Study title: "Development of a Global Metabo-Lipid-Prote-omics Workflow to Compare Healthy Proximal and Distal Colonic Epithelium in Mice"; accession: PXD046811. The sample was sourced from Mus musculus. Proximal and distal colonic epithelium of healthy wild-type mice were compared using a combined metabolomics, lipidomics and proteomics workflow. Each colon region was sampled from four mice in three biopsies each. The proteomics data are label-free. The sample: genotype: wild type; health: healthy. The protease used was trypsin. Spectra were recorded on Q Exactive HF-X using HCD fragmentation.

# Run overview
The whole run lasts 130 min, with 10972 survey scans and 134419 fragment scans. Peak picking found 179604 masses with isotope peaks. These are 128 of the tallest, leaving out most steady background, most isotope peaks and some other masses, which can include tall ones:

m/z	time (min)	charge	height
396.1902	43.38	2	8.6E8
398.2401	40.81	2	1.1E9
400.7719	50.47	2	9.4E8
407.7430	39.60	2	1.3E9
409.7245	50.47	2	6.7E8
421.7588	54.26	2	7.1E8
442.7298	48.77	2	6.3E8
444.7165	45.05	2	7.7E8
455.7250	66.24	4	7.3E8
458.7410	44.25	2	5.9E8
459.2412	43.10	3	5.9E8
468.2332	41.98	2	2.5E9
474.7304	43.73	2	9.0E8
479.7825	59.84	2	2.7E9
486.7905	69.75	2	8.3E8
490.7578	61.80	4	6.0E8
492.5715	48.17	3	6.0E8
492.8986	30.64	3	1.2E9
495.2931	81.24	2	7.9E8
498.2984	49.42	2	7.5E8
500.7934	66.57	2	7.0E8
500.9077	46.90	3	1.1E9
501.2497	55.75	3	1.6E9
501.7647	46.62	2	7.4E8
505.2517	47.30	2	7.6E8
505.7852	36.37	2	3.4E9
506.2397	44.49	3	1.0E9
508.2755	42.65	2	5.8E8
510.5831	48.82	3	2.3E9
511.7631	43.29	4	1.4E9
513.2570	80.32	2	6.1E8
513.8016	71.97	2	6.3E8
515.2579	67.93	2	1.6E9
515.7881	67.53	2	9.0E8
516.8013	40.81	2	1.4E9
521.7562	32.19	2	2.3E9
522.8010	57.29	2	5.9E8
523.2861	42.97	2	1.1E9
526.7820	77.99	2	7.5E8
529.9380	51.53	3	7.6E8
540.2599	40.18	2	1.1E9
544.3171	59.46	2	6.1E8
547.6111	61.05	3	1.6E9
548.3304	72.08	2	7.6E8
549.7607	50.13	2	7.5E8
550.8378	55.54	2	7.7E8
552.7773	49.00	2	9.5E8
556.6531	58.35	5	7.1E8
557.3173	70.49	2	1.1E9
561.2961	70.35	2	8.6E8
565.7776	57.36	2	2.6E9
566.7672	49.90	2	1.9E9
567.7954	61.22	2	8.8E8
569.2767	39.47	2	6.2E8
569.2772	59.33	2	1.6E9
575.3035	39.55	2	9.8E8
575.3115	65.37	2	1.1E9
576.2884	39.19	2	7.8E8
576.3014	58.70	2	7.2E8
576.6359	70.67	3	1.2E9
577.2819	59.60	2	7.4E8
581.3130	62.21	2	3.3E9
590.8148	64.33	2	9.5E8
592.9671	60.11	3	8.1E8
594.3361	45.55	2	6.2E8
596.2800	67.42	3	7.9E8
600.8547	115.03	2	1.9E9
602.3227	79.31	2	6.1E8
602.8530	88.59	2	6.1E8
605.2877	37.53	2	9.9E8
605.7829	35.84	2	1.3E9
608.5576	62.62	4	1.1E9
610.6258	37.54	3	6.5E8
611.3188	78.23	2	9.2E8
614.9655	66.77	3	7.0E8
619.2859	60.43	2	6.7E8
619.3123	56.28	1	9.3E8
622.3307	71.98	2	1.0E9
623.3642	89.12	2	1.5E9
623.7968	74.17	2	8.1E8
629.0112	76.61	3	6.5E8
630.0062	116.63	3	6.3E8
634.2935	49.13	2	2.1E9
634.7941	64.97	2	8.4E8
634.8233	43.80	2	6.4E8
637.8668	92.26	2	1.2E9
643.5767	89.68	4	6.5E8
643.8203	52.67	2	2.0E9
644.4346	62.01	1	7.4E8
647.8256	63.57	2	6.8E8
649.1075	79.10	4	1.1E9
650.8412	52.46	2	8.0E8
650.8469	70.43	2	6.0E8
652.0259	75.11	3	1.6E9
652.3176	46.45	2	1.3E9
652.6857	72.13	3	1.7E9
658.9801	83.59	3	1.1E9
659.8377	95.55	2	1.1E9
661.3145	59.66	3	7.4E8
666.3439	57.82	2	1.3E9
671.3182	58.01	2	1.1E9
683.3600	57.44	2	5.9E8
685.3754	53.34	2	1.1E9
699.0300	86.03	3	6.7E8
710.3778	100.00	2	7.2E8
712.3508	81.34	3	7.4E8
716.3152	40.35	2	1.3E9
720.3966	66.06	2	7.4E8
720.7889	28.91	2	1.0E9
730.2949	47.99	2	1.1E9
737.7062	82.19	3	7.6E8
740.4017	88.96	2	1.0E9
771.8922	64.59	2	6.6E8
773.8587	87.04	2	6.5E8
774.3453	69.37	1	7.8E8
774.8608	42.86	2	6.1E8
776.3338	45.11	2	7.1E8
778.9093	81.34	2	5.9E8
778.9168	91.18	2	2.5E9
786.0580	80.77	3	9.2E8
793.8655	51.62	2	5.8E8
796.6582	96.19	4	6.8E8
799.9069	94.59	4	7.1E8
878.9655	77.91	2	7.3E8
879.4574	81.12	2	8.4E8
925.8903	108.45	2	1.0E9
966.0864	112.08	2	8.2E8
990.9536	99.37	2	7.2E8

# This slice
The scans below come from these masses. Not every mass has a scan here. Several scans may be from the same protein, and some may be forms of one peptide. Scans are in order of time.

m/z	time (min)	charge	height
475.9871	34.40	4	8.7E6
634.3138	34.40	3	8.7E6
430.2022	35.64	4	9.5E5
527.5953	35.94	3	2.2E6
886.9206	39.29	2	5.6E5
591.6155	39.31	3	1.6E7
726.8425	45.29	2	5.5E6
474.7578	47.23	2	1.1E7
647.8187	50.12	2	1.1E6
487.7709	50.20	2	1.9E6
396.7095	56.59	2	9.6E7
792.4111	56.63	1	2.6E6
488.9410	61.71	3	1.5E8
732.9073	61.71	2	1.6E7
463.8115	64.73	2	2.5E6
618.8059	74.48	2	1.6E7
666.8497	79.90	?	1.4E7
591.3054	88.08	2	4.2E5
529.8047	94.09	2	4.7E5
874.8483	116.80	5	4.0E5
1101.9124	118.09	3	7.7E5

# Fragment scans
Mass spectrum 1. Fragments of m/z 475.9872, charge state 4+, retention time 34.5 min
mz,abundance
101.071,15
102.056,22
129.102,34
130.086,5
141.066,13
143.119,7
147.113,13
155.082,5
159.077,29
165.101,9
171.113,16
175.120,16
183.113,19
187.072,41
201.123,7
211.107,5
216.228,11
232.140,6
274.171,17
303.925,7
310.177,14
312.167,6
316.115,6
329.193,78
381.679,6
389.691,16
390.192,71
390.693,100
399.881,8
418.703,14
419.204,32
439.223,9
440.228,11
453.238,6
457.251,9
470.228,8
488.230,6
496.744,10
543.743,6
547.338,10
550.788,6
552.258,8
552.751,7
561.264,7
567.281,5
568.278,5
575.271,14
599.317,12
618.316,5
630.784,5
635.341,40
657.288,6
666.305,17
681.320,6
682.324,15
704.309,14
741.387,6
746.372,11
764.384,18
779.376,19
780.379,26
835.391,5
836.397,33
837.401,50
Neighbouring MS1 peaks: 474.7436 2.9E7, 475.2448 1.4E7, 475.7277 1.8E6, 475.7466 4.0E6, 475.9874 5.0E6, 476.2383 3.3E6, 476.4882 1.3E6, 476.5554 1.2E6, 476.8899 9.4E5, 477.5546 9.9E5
Call: KTTEDEPSEKDALQPGR
Estimated probability: 99%
Protein: Fructose-1,6-bisphosphatase isozyme 2 (Fbp2, P70695)
Fragment ions: 329.193 (y3); 836.397 (y15++); 102.056 (imm E); 666.305 (b12++); 175.120 (y1); 101.071 (imm Q); 704.309 (b6); 575.271 (b5); 418.703 (y15++++); 599.317 (y11++); 440.228 (y4-NH3); 165.101 (y3++); 457.251 (y4); 399.881 (y11+++); 550.788 (y10++); 232.140 (y2); 312.167 (y3-NH3); 835.391 (b15++); 630.784 (b11++)

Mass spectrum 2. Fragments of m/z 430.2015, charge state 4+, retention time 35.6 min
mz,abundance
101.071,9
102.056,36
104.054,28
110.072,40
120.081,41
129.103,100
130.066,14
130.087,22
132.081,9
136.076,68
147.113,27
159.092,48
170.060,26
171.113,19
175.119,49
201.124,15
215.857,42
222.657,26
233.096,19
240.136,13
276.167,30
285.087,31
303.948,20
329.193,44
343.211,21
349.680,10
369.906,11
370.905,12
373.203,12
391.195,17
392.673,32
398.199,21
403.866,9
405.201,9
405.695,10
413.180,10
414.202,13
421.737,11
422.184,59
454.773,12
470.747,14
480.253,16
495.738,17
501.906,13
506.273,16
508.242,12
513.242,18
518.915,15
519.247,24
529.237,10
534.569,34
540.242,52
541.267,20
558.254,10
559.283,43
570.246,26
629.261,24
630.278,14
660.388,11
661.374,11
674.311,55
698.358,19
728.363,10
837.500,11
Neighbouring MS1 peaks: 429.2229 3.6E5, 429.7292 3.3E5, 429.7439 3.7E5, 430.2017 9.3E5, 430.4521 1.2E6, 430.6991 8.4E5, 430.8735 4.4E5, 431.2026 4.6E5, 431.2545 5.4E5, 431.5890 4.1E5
Call: VDRNENYEKFM(ox)EK
Estimated probability: 99%
Protein: Fatty acid-binding protein, intestinal (Fabp2, P55050)
Fragment ions: 129.103 (y1-H2O); 136.076 (imm Y); 674.311 (y10++); 540.242 (y12+++); 120.081 (imm F); 102.056 (imm E); 104.054 (imm M); 147.113 (y1); 130.087 (y1-NH3); 343.211 (a3); 698.358 (y5); 495.738 (y7++); 130.066 (y2-NH3++); 501.906 (y11+++); 414.202 (y6++); 349.680 (y5++); 405.695 (y6-NH3++); 405.201 (y6-H2O++)

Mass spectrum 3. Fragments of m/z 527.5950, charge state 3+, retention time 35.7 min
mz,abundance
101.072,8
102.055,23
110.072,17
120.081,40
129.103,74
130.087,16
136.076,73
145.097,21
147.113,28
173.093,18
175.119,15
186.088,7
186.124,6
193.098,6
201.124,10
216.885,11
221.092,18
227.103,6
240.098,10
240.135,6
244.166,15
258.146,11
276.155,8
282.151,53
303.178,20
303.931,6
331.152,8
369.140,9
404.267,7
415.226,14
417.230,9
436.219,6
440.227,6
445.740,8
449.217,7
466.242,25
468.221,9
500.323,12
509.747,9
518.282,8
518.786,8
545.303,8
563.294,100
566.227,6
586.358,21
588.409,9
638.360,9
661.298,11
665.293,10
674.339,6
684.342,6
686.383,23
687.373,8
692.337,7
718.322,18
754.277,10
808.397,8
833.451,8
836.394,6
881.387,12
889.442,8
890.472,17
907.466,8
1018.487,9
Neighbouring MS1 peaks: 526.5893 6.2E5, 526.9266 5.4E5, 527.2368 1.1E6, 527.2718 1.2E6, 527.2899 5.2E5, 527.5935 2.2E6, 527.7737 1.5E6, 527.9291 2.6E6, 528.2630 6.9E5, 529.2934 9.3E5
Call: KKFPEDGSEPYGAR
Estimated probability: 99%
Protein: Fructose-1,6-bisphosphatase isozyme 2 (Fbp2, P70695)
Fragment ions: 563.294 (y5); 129.103 (b2++); 136.076 (imm Y); 282.151 (y5++); 120.081 (imm F); 466.242 (y4); 102.055 (imm E); 303.178 (y3); 221.092 (int. YG); 175.119 (y1); 509.747 (b9++); 1018.487 (b9); 889.442 (b8); 404.267 (b3); 449.217 (y4-NH3); 692.337 (y6); 193.098 (int. YG-CO); 436.219 (b8-H2O++); 836.394 (y8); 227.103 (int. PE)

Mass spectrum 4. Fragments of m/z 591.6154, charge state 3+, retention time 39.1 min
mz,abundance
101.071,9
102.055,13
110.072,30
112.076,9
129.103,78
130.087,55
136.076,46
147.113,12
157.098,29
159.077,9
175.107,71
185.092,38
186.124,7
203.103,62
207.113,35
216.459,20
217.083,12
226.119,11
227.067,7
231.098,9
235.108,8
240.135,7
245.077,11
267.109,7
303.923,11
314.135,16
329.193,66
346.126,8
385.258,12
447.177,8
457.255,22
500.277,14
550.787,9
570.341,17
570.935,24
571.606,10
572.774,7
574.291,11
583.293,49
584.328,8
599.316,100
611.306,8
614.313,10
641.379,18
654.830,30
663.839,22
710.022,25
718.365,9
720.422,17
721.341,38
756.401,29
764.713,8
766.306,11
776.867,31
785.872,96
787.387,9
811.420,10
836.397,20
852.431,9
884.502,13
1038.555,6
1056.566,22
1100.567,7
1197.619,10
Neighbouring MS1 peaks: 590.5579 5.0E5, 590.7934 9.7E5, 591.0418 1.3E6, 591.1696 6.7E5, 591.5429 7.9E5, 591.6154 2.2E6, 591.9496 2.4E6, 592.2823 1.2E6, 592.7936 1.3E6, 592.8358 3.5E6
Relative to scan 1, the neutral mass is about 128.10 Da lighter. Recurring here: that scan's y3, y4, y10++, y11++ and y15++. Shifted by that mass: that scan's b5 to 447.177 (b4 here).
Call: TTEDEPSEKDALQPGR
Estimated probability: 99%
Protein: Fructose-1,6-bisphosphatase isozyme 2 (Fbp2, P70695)
Fragment ions: 599.316 (y11++); 785.872 (y14++); 175.107 (a2); 329.193 (y3); 203.103 (b2); 185.092 (b2-H2O); 721.341 (y13++); 776.867 (y14-H2O++); 654.830 (y12-H2O++); 756.401 (y7); 457.255 (y4); 663.839 (y12++); 836.397 (y15++); 641.379 (y6); 570.341 (y5); 314.135 (b3-H2O); 102.055 (imm E); 884.502 (y8); 217.083 (int. SE); 226.119 (int. QP); 245.077 (int. ED); 1197.619 (y11); 101.071 (imm Q); 550.787 (y10++); 231.098 (int. TE); 346.126 (int. TED); 447.177 (b4); 1100.567 (y10); 227.067 (int. ED-H2O)

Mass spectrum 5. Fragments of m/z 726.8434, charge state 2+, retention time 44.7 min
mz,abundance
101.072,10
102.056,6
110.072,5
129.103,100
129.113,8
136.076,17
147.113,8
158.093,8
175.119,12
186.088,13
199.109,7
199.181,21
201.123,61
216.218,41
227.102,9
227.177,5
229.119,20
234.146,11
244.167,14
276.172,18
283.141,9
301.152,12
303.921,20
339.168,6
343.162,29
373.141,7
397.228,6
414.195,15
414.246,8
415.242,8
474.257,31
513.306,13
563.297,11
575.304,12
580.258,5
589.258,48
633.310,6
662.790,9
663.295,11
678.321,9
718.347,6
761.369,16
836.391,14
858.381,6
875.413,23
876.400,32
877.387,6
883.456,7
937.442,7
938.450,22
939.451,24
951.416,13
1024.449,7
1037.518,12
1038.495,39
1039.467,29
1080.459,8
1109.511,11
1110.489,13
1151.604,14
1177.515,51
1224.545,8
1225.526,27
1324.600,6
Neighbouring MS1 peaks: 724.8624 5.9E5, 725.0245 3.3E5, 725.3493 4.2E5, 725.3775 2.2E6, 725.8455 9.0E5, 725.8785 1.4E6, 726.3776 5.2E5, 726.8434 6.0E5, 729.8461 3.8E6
Compared with scan 3, the neutral mass is about 128.09 Da lighter. The peaks in common include scan 3's y1, y5 and y8. Shifted by that mass: that scan's b3 to 276.172 (b2 here).
Call: KFPEDGSEPYGAR
Estimated probability: 99%
Protein: Fructose-1,6-bisphosphatase isozyme 2 (Fbp2, P70695)
Fragment ions: 1177.515 (y11); 589.258 (y11++); 276.172 (b2); 136.076 (imm Y); 761.369 (y7-H2O); 836.391 (y8); 951.416 (y9); 175.119 (y1); 663.295 (y12++ M+1); 563.297 (y5); 662.790 (y12++); 158.093 (y1-NH3); 1080.459 (y10); 129.113 (imm R); 102.056 (imm E); 1324.600 (y12); 580.258 (y11-H2O++)
Apparently also in the isolation window: DINAYNGETPTEK, 2+, precursor 726.34. Ions: 147.113 (y1); 229.119 (b2); 343.162 (b3); 474.257 (y4); 575.304 (y5); 875.413 (y8); 1109.511 (y10)

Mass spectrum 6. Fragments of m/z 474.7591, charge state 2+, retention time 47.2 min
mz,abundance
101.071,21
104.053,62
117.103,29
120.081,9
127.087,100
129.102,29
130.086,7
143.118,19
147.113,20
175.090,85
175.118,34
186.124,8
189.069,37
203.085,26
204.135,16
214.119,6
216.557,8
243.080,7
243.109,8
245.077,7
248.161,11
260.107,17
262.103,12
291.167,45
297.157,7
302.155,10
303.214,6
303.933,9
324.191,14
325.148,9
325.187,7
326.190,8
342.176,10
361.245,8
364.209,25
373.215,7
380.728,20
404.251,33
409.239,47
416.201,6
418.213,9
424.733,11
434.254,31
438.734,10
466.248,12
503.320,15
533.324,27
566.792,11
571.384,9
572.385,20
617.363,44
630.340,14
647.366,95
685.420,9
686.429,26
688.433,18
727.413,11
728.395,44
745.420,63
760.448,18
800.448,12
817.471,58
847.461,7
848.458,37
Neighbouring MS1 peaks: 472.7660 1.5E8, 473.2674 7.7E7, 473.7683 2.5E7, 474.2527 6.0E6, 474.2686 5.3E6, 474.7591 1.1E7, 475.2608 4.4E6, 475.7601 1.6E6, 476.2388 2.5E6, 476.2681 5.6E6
Call: MGINVMKR
Estimated probability: 99%
Protein: Fatty acid-binding protein, intestinal (Fabp2, P55050)
Fragment ions: 647.366 (y5); 104.053 (imm M); 817.471 (y7); 409.239 (y7++); 189.069 (b2); 175.118 (y1); 434.254 (y3); 533.324 (y4); 380.728 (y6++); 760.448 (y6); 324.191 (y5++); 630.340 (y5-NH3); 800.448 (y7-NH3); 466.248 (p-NH3++); 302.155 (b3); 303.214 (y2)

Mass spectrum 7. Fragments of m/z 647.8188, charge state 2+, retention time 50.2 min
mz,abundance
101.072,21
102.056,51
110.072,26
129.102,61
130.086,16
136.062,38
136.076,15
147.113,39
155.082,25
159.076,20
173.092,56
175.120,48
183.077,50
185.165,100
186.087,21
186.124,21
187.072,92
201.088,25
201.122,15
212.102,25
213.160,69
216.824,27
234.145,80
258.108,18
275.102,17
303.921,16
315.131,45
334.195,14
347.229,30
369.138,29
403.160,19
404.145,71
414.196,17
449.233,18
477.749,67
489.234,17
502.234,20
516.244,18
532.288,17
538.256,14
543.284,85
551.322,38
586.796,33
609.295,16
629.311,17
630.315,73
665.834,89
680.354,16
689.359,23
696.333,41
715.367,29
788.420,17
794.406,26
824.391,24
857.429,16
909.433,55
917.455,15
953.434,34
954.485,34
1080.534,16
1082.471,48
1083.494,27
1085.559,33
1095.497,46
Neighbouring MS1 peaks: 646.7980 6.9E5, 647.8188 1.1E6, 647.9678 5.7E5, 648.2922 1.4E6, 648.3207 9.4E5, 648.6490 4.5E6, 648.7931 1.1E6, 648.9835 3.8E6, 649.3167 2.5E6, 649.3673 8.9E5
Call: VLEEQSAEFSR
Estimated probability: 99%
Protein: Nesprin-2 (Syne2, Q6ZWQ0)
Fragment ions: 185.165 (a2); 213.160 (b2); 102.056 (imm E); 1082.471 (y9); 175.120 (y1); 696.333 (y6); 953.434 (y8); 824.391 (y7); 101.072 (imm Q); 609.295 (y5); 538.256 (y4)
Apparently also in the isolation window: EAGEDNEGFLSK, 2+, precursor 648.29. Ions: 147.113 (y1); 201.088 (b2); 234.145 (y2); 258.108 (b3); 347.229 (y3); 551.322 (y5); 794.406 (y7); 909.433 (y8); 1095.497 (y10)

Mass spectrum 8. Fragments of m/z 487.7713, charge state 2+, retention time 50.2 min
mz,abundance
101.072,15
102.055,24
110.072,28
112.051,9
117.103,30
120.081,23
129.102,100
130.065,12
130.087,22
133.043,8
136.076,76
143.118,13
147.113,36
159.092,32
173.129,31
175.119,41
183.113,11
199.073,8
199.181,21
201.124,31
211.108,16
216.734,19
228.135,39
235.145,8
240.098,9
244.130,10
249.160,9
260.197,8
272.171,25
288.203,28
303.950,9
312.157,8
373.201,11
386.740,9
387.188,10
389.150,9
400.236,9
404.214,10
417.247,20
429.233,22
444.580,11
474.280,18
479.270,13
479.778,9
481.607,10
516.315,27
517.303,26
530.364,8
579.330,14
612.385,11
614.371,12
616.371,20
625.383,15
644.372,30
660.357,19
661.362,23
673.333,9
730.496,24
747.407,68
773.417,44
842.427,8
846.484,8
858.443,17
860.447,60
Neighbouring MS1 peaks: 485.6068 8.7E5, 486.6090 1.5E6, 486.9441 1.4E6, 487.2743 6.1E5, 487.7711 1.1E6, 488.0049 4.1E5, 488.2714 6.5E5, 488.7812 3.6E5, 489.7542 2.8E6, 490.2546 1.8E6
Call: VQMVLQEK
Estimated probability: 99%
Protein: Nesprin-2 (Syne2, Q6ZWQ0)
Fragment ions: 129.102 (y1-H2O); 747.407 (y6); 228.135 (b2); 147.113 (y1); 517.303 (y4); 102.055 (imm E); 130.087 (y1-NH3); 429.233 (y7-H2O++); 616.371 (y5); 858.443 (y7-NH3); 211.108 (b2-NH3); 101.072 (imm Q); 404.214 (y3); 387.188 (y3-NH3)

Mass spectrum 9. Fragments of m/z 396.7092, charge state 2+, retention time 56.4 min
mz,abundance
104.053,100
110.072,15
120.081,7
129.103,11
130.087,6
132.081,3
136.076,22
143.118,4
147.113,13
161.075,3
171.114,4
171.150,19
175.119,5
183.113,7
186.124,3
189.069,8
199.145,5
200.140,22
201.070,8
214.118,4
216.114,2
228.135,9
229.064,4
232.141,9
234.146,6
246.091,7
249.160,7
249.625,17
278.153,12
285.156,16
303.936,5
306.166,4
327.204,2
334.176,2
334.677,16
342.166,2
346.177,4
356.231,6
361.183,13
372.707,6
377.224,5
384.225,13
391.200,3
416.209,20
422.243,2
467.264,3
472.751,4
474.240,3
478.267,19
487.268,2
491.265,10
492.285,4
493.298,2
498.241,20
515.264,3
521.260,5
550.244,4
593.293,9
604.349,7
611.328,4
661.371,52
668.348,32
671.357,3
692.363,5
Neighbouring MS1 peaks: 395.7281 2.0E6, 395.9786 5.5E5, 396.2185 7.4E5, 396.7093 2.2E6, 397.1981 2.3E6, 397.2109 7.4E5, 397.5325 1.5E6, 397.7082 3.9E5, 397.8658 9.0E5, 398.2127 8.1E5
Relative to scan 6, this peptide measures about 156.10 Da lighter. The peaks in common include that scan's b2. Moved by the same mass: that scan's y2 to 147.113 (y1 here), y3 to 278.153 (y2 here), y4 to 377.224 (y3 here), y5 to 491.265 (y4 here), y6 to 604.349 (y5 here).
Call: MGINVMK
Estimated probability: 99%
Protein: Fatty acid-binding protein, intestinal (Fabp2, P55050)
Fragment ions: 104.053 (imm M); 661.371 (y6); 498.241 (b5-NH3); 285.156 (int. GIN); 384.225 (int. GINV); 147.113 (y1); 278.153 (y2); 129.103 (y1-H2O); 491.265 (y4); 189.069 (b2); 604.349 (y5); 130.087 (y1-NH3); 377.224 (y3); 515.264 (b5); 161.075 (a2); 474.240 (y4-NH3); 487.268 (a5); 327.204 (int. INV)

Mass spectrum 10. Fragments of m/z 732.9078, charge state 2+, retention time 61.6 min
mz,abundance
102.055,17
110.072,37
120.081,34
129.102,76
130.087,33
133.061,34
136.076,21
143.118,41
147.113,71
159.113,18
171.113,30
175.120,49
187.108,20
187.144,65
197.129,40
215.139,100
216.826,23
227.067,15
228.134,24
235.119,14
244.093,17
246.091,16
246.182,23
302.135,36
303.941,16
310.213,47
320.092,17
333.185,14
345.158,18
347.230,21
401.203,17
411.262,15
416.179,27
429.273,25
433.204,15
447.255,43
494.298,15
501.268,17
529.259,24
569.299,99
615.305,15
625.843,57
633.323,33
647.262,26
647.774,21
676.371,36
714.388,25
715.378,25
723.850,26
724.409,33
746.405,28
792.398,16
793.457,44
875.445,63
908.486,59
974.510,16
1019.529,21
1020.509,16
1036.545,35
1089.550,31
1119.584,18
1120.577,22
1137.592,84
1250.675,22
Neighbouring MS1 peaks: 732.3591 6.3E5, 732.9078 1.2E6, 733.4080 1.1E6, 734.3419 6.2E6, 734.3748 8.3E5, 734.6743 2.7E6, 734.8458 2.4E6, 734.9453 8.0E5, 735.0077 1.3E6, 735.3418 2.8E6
Call: LTITQDGNKFTVK
Estimated probability: 99%
Protein: Fatty acid-binding protein, intestinal (Fabp2, P55050)
Fragment ions: 215.139 (b2); 569.299 (y10++); 1137.592 (y10); 129.102 (y1-H2O); 147.113 (y1); 187.144 (a2); 908.486 (y8); 625.843 (y11++); 310.213 (b3-H2O); 793.457 (y7); 197.129 (b2-H2O); 676.371 (y12++); 1036.545 (y9); 120.081 (imm F); 130.087 (y1-NH3); 429.273 (b4); 246.182 (y2); 1250.675 (y11); 347.230 (y3); 1119.584 (y10-H2O); 244.093 (int. QD); 411.262 (b4-H2O); 494.298 (y4)

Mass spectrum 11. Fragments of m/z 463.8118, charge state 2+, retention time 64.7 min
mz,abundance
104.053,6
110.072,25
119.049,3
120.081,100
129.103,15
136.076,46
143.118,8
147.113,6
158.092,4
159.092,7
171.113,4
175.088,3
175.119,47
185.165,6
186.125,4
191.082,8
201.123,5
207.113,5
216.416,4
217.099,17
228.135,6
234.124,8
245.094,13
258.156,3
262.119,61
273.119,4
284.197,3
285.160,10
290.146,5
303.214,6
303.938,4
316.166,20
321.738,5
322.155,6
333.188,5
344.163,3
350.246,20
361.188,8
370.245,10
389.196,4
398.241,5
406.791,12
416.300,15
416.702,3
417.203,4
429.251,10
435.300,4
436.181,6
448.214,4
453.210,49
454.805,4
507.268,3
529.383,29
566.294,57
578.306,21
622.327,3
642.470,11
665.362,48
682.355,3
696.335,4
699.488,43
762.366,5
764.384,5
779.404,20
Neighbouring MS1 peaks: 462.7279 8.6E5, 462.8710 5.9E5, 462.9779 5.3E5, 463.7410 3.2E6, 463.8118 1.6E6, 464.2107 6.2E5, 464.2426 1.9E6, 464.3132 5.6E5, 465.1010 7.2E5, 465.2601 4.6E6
Call: GGLGLILKR
Estimated probability: 99%
Protein: 26S proteasome non-ATPase regulatory subunit 10 (Psmd10, Q9Z2X2)
Fragment ions: 175.119 (y1); 699.488 (y6); 529.383 (y4); 350.246 (y6++); 416.300 (y3); 406.791 (y7++); 642.470 (y5); 370.245 (a5); 285.160 (b4); 303.214 (y2); 228.135 (b3); 398.241 (b5); 321.738 (y5++); 454.805 (p-H2O++); 158.092 (y1-NH3); 435.300 (y8++); 284.197 (int. LGL)
Apparently also in the isolation window: FNVLYDR, 2+, precursor 463.74. Ions: 262.119 (b2); 290.146 (y2); 361.188 (b3); 453.210 (y3); 566.294 (y4); 665.362 (y5); 779.404 (y6)

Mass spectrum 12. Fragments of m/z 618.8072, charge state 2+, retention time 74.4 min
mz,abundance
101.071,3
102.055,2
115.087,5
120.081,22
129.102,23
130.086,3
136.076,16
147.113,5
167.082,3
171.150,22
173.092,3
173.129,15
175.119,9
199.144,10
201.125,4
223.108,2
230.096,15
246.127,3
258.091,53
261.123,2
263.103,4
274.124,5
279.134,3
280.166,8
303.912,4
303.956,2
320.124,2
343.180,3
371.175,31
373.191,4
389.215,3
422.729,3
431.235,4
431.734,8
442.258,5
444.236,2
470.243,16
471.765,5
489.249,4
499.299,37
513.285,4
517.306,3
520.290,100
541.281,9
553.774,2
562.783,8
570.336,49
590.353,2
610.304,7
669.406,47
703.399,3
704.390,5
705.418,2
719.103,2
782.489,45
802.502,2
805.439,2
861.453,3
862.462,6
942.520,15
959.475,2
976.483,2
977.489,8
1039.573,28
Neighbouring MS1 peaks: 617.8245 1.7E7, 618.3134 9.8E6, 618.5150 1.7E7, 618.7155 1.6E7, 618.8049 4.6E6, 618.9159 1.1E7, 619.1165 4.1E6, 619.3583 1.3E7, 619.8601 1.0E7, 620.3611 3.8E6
Call: (ac)-AFDGTWKVDR
Estimated probability: 90%
Protein: Fatty acid-binding protein, intestinal (Fabp2, P55050)
Fragment ions: 499.299 (y4-H2O); 120.081 (imm F); 175.119 (y1); 431.235 (y7++); 861.453 (y7); 389.215 (y3); 517.306 (y4); 703.399 (y5); 553.774 (y9-NH3++); 261.123 (b2); 976.483 (y8); 959.475 (y8-NH3)
Apparently also in the isolation window: VVPC(cam)LVAPVAGR, 2+, precursor 619.36. Ions: 199.144 (b2); 570.336 (y6); 669.406 (y7); 782.489 (y8); 942.520 (y9); 1039.573 (y10)

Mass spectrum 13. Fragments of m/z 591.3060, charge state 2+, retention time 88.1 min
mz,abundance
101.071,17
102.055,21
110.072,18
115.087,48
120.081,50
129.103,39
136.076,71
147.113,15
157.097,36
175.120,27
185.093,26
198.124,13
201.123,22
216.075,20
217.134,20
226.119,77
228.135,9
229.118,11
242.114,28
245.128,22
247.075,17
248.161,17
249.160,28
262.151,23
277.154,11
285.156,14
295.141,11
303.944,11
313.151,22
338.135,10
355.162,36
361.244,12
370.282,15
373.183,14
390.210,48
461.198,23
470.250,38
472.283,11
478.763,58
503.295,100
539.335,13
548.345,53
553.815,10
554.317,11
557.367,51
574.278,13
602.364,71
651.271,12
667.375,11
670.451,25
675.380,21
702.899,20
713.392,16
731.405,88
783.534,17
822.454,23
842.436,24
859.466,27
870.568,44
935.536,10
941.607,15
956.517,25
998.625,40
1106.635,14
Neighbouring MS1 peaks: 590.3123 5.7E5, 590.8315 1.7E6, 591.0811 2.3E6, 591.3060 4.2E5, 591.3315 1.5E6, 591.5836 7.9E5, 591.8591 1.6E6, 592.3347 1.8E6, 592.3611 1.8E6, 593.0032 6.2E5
Call: MDLFSQALTR
Estimated probability: 90%
Protein: Nesprin-2 (Syne2, Q6ZWQ0)
Fragment ions: 120.081 (imm F); 175.120 (y1); 822.454 (y7); 675.380 (y6); 247.075 (b2); 101.071 (imm Q); 935.536 (y8)
Apparently also in the isolation window: SPGASLLPVLTK, 2+, precursor 591.86. Ions: 147.113 (y1); 185.093 (b2); 242.114 (b3); 248.161 (y2); 313.151 (b4); 361.244 (y3); 557.367 (y5); 670.451 (y6); 783.534 (y7); 870.568 (y8); 941.607 (y9); 998.625 (y10)

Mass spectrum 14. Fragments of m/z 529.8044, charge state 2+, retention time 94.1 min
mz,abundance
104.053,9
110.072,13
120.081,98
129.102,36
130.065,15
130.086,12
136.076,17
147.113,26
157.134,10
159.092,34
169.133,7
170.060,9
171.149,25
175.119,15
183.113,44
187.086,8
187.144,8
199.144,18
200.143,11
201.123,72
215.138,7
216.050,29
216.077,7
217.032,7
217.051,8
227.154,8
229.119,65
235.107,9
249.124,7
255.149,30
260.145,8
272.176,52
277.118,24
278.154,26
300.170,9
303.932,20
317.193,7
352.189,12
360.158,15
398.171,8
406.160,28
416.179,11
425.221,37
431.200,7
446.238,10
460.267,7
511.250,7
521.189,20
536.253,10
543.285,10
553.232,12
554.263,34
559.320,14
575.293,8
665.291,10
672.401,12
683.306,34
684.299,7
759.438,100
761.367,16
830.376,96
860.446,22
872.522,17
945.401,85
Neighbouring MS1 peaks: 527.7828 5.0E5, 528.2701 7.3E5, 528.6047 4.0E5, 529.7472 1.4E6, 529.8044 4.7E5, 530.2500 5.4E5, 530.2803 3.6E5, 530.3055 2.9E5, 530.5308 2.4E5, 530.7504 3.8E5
Call: WLSLLEAAR
Estimated probability: 99%
Protein: Nesprin-2 (Syne2, Q6ZWQ0)
Fragment ions: 759.438 (y7); 272.176 (a2); 159.092 (imm W); 872.522 (y8); 175.119 (y1); 559.320 (y5); 672.401 (y6); 446.238 (y4); 300.170 (b2); 317.193 (y3)
Apparently also in the isolation window: LDFEEFMK, 2+, precursor 529.75. Ions: 147.113 (y1); 229.119 (b2); 278.154 (y2); 425.221 (y3); 554.263 (y4); 683.306 (y5); 830.376 (y6); 945.401 (y7)

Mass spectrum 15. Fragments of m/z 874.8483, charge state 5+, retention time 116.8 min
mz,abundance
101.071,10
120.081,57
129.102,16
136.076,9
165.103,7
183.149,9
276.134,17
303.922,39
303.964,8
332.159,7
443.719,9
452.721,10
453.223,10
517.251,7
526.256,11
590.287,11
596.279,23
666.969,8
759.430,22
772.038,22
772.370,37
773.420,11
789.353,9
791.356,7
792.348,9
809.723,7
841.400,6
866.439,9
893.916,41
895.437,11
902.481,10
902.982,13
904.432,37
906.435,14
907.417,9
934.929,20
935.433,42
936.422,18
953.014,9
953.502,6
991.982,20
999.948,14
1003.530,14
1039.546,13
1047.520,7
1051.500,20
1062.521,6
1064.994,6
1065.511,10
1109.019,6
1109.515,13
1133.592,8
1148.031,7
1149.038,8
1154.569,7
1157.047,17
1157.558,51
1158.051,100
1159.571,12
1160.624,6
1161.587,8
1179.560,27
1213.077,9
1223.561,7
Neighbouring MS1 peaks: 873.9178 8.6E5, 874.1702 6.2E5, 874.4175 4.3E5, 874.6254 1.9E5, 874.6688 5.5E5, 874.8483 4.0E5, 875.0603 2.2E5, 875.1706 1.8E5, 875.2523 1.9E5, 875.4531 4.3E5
Call: LRLLYEC(cam)NPVAYIIEQAGGMATTGTQPVLDVKPESIHQR with an M+2 precursor
Estimated probability: 35%
Also possible: LRLLYEC(cam)NPVAYIIEQ(deam)AGGMATTGTQPVLDVKPESIHQR with an M+1 precursor, probability 20%; LRLLYEC(cam)N(deam)PVAYIIEQAGGMATTGTQPVLDVKPESIHQR with an M+1 precursor, probability 5%
Protein: Fructose-1,6-bisphosphatase isozyme 2 (Fbp2, P70695), if the peptide is right
Fragment ions for the first candidate: 759.430 (y13++); 1003.530 (y18++); 902.982 (y16++ M+1); 1159.571 (b9); 101.071 (imm Q); 902.481 (y16++); 866.439 (y7); 136.076 (imm Y); 953.014 (y17++); 1161.587 (y22++); 1062.521 (b8)

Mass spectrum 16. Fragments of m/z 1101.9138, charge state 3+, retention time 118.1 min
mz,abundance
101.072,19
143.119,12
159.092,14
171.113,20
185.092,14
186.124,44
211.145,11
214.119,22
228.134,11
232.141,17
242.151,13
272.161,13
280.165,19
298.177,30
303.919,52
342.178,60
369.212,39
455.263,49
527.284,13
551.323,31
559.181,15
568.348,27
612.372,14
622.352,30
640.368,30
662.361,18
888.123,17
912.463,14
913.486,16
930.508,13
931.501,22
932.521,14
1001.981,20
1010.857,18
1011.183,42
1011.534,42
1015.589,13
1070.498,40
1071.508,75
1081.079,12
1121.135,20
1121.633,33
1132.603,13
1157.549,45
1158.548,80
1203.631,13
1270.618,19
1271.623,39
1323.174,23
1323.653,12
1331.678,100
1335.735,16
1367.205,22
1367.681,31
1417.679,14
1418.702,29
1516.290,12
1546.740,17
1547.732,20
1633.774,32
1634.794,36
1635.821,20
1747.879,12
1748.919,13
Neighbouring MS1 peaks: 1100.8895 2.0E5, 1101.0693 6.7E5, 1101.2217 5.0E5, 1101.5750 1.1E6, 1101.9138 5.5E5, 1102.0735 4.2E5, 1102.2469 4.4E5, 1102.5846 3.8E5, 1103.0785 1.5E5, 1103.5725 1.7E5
Call: GITPSLAPC(cam)EGDGLNALLEDLQSQHQALLLK with an M+2 precursor
Estimated probability: 60%
Protein: Nesprin-2 (Syne2, Q6ZWQ0), if the peptide is right
Fragment ions: 1331.678 (y24++); 1011.183 (y28+++ M+1); 369.212 (b4); 551.323 (b6-H2O); 640.368 (b7); 622.352 (b7-H2O); 1323.174 (y24-NH3++); 1367.205 (y25++); 171.113 (b2); 101.072 (imm Q); 1010.857 (y28+++); 612.372 (a7); 272.161 (b3); 143.119 (a2)

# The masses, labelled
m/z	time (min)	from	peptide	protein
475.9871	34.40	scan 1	KTTEDEPSEKDALQPGR	Fbp2
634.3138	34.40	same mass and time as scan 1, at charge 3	KTTEDEPSEKDALQPGR	Fbp2
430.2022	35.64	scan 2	VDRNENYEKFM(ox)EK	Fabp2
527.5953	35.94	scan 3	KKFPEDGSEPYGAR	Fbp2
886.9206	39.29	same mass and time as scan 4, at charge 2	TTEDEPSEKDALQPGR	Fbp2
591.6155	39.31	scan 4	TTEDEPSEKDALQPGR	Fbp2
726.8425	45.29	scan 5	KFPEDGSEPYGAR	Fbp2
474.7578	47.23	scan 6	MGINVMKR	Fabp2
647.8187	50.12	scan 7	VLEEQSAEFSR	Syne2
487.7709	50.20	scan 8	VQMVLQEK	Syne2
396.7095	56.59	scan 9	MGINVMK	Fabp2
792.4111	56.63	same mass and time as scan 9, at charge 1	MGINVMK	Fabp2
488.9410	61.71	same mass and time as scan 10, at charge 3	LTITQDGNKFTVK	Fabp2
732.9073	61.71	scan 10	LTITQDGNKFTVK	Fabp2
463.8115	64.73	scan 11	GGLGLILKR	Psmd10
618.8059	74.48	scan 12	(ac)-AFDGTWKVDR	Fabp2
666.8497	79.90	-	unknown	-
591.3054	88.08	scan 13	MDLFSQALTR	Syne2
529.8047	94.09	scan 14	WLSLLEAAR	Syne2
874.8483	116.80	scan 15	LRLLYEC(cam)NPVAYIIEQAGGMATTGTQPVLDVKPESIHQR with an M+2 precursor (only a guess)	Fbp2, if the peptide is right
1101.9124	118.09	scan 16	GITPSLAPC(cam)EGDGLNALLEDLQSQHQALLLK with an M+2 precursor (uncertain)	Syne2, if the peptide is right

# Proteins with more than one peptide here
- Scans 1, 3, 4 and 5: 4 peptides of Fructose-1,6-bisphosphatase isozyme 2 (Fbp2, P70695). These scans cover residues 142-158 and 231-244 of its 339 residues. Scan 15 may belong here too.
- Scans 2, 6, 9, 10 and 12: 5 peptides of Fatty acid-binding protein, intestinal (Fabp2, P55050). These scans cover residues 2-29 and 39-51 of its 132 residues.
- Scans 7, 8, 13 and 14: 4 peptides of Nesprin-2 (Syne2, Q6ZWQ0). These scans cover residues 1678-1688, 1966-1975, 3441-3449 and 4318-4325 of its 6874 residues. Scan 16 may belong here too.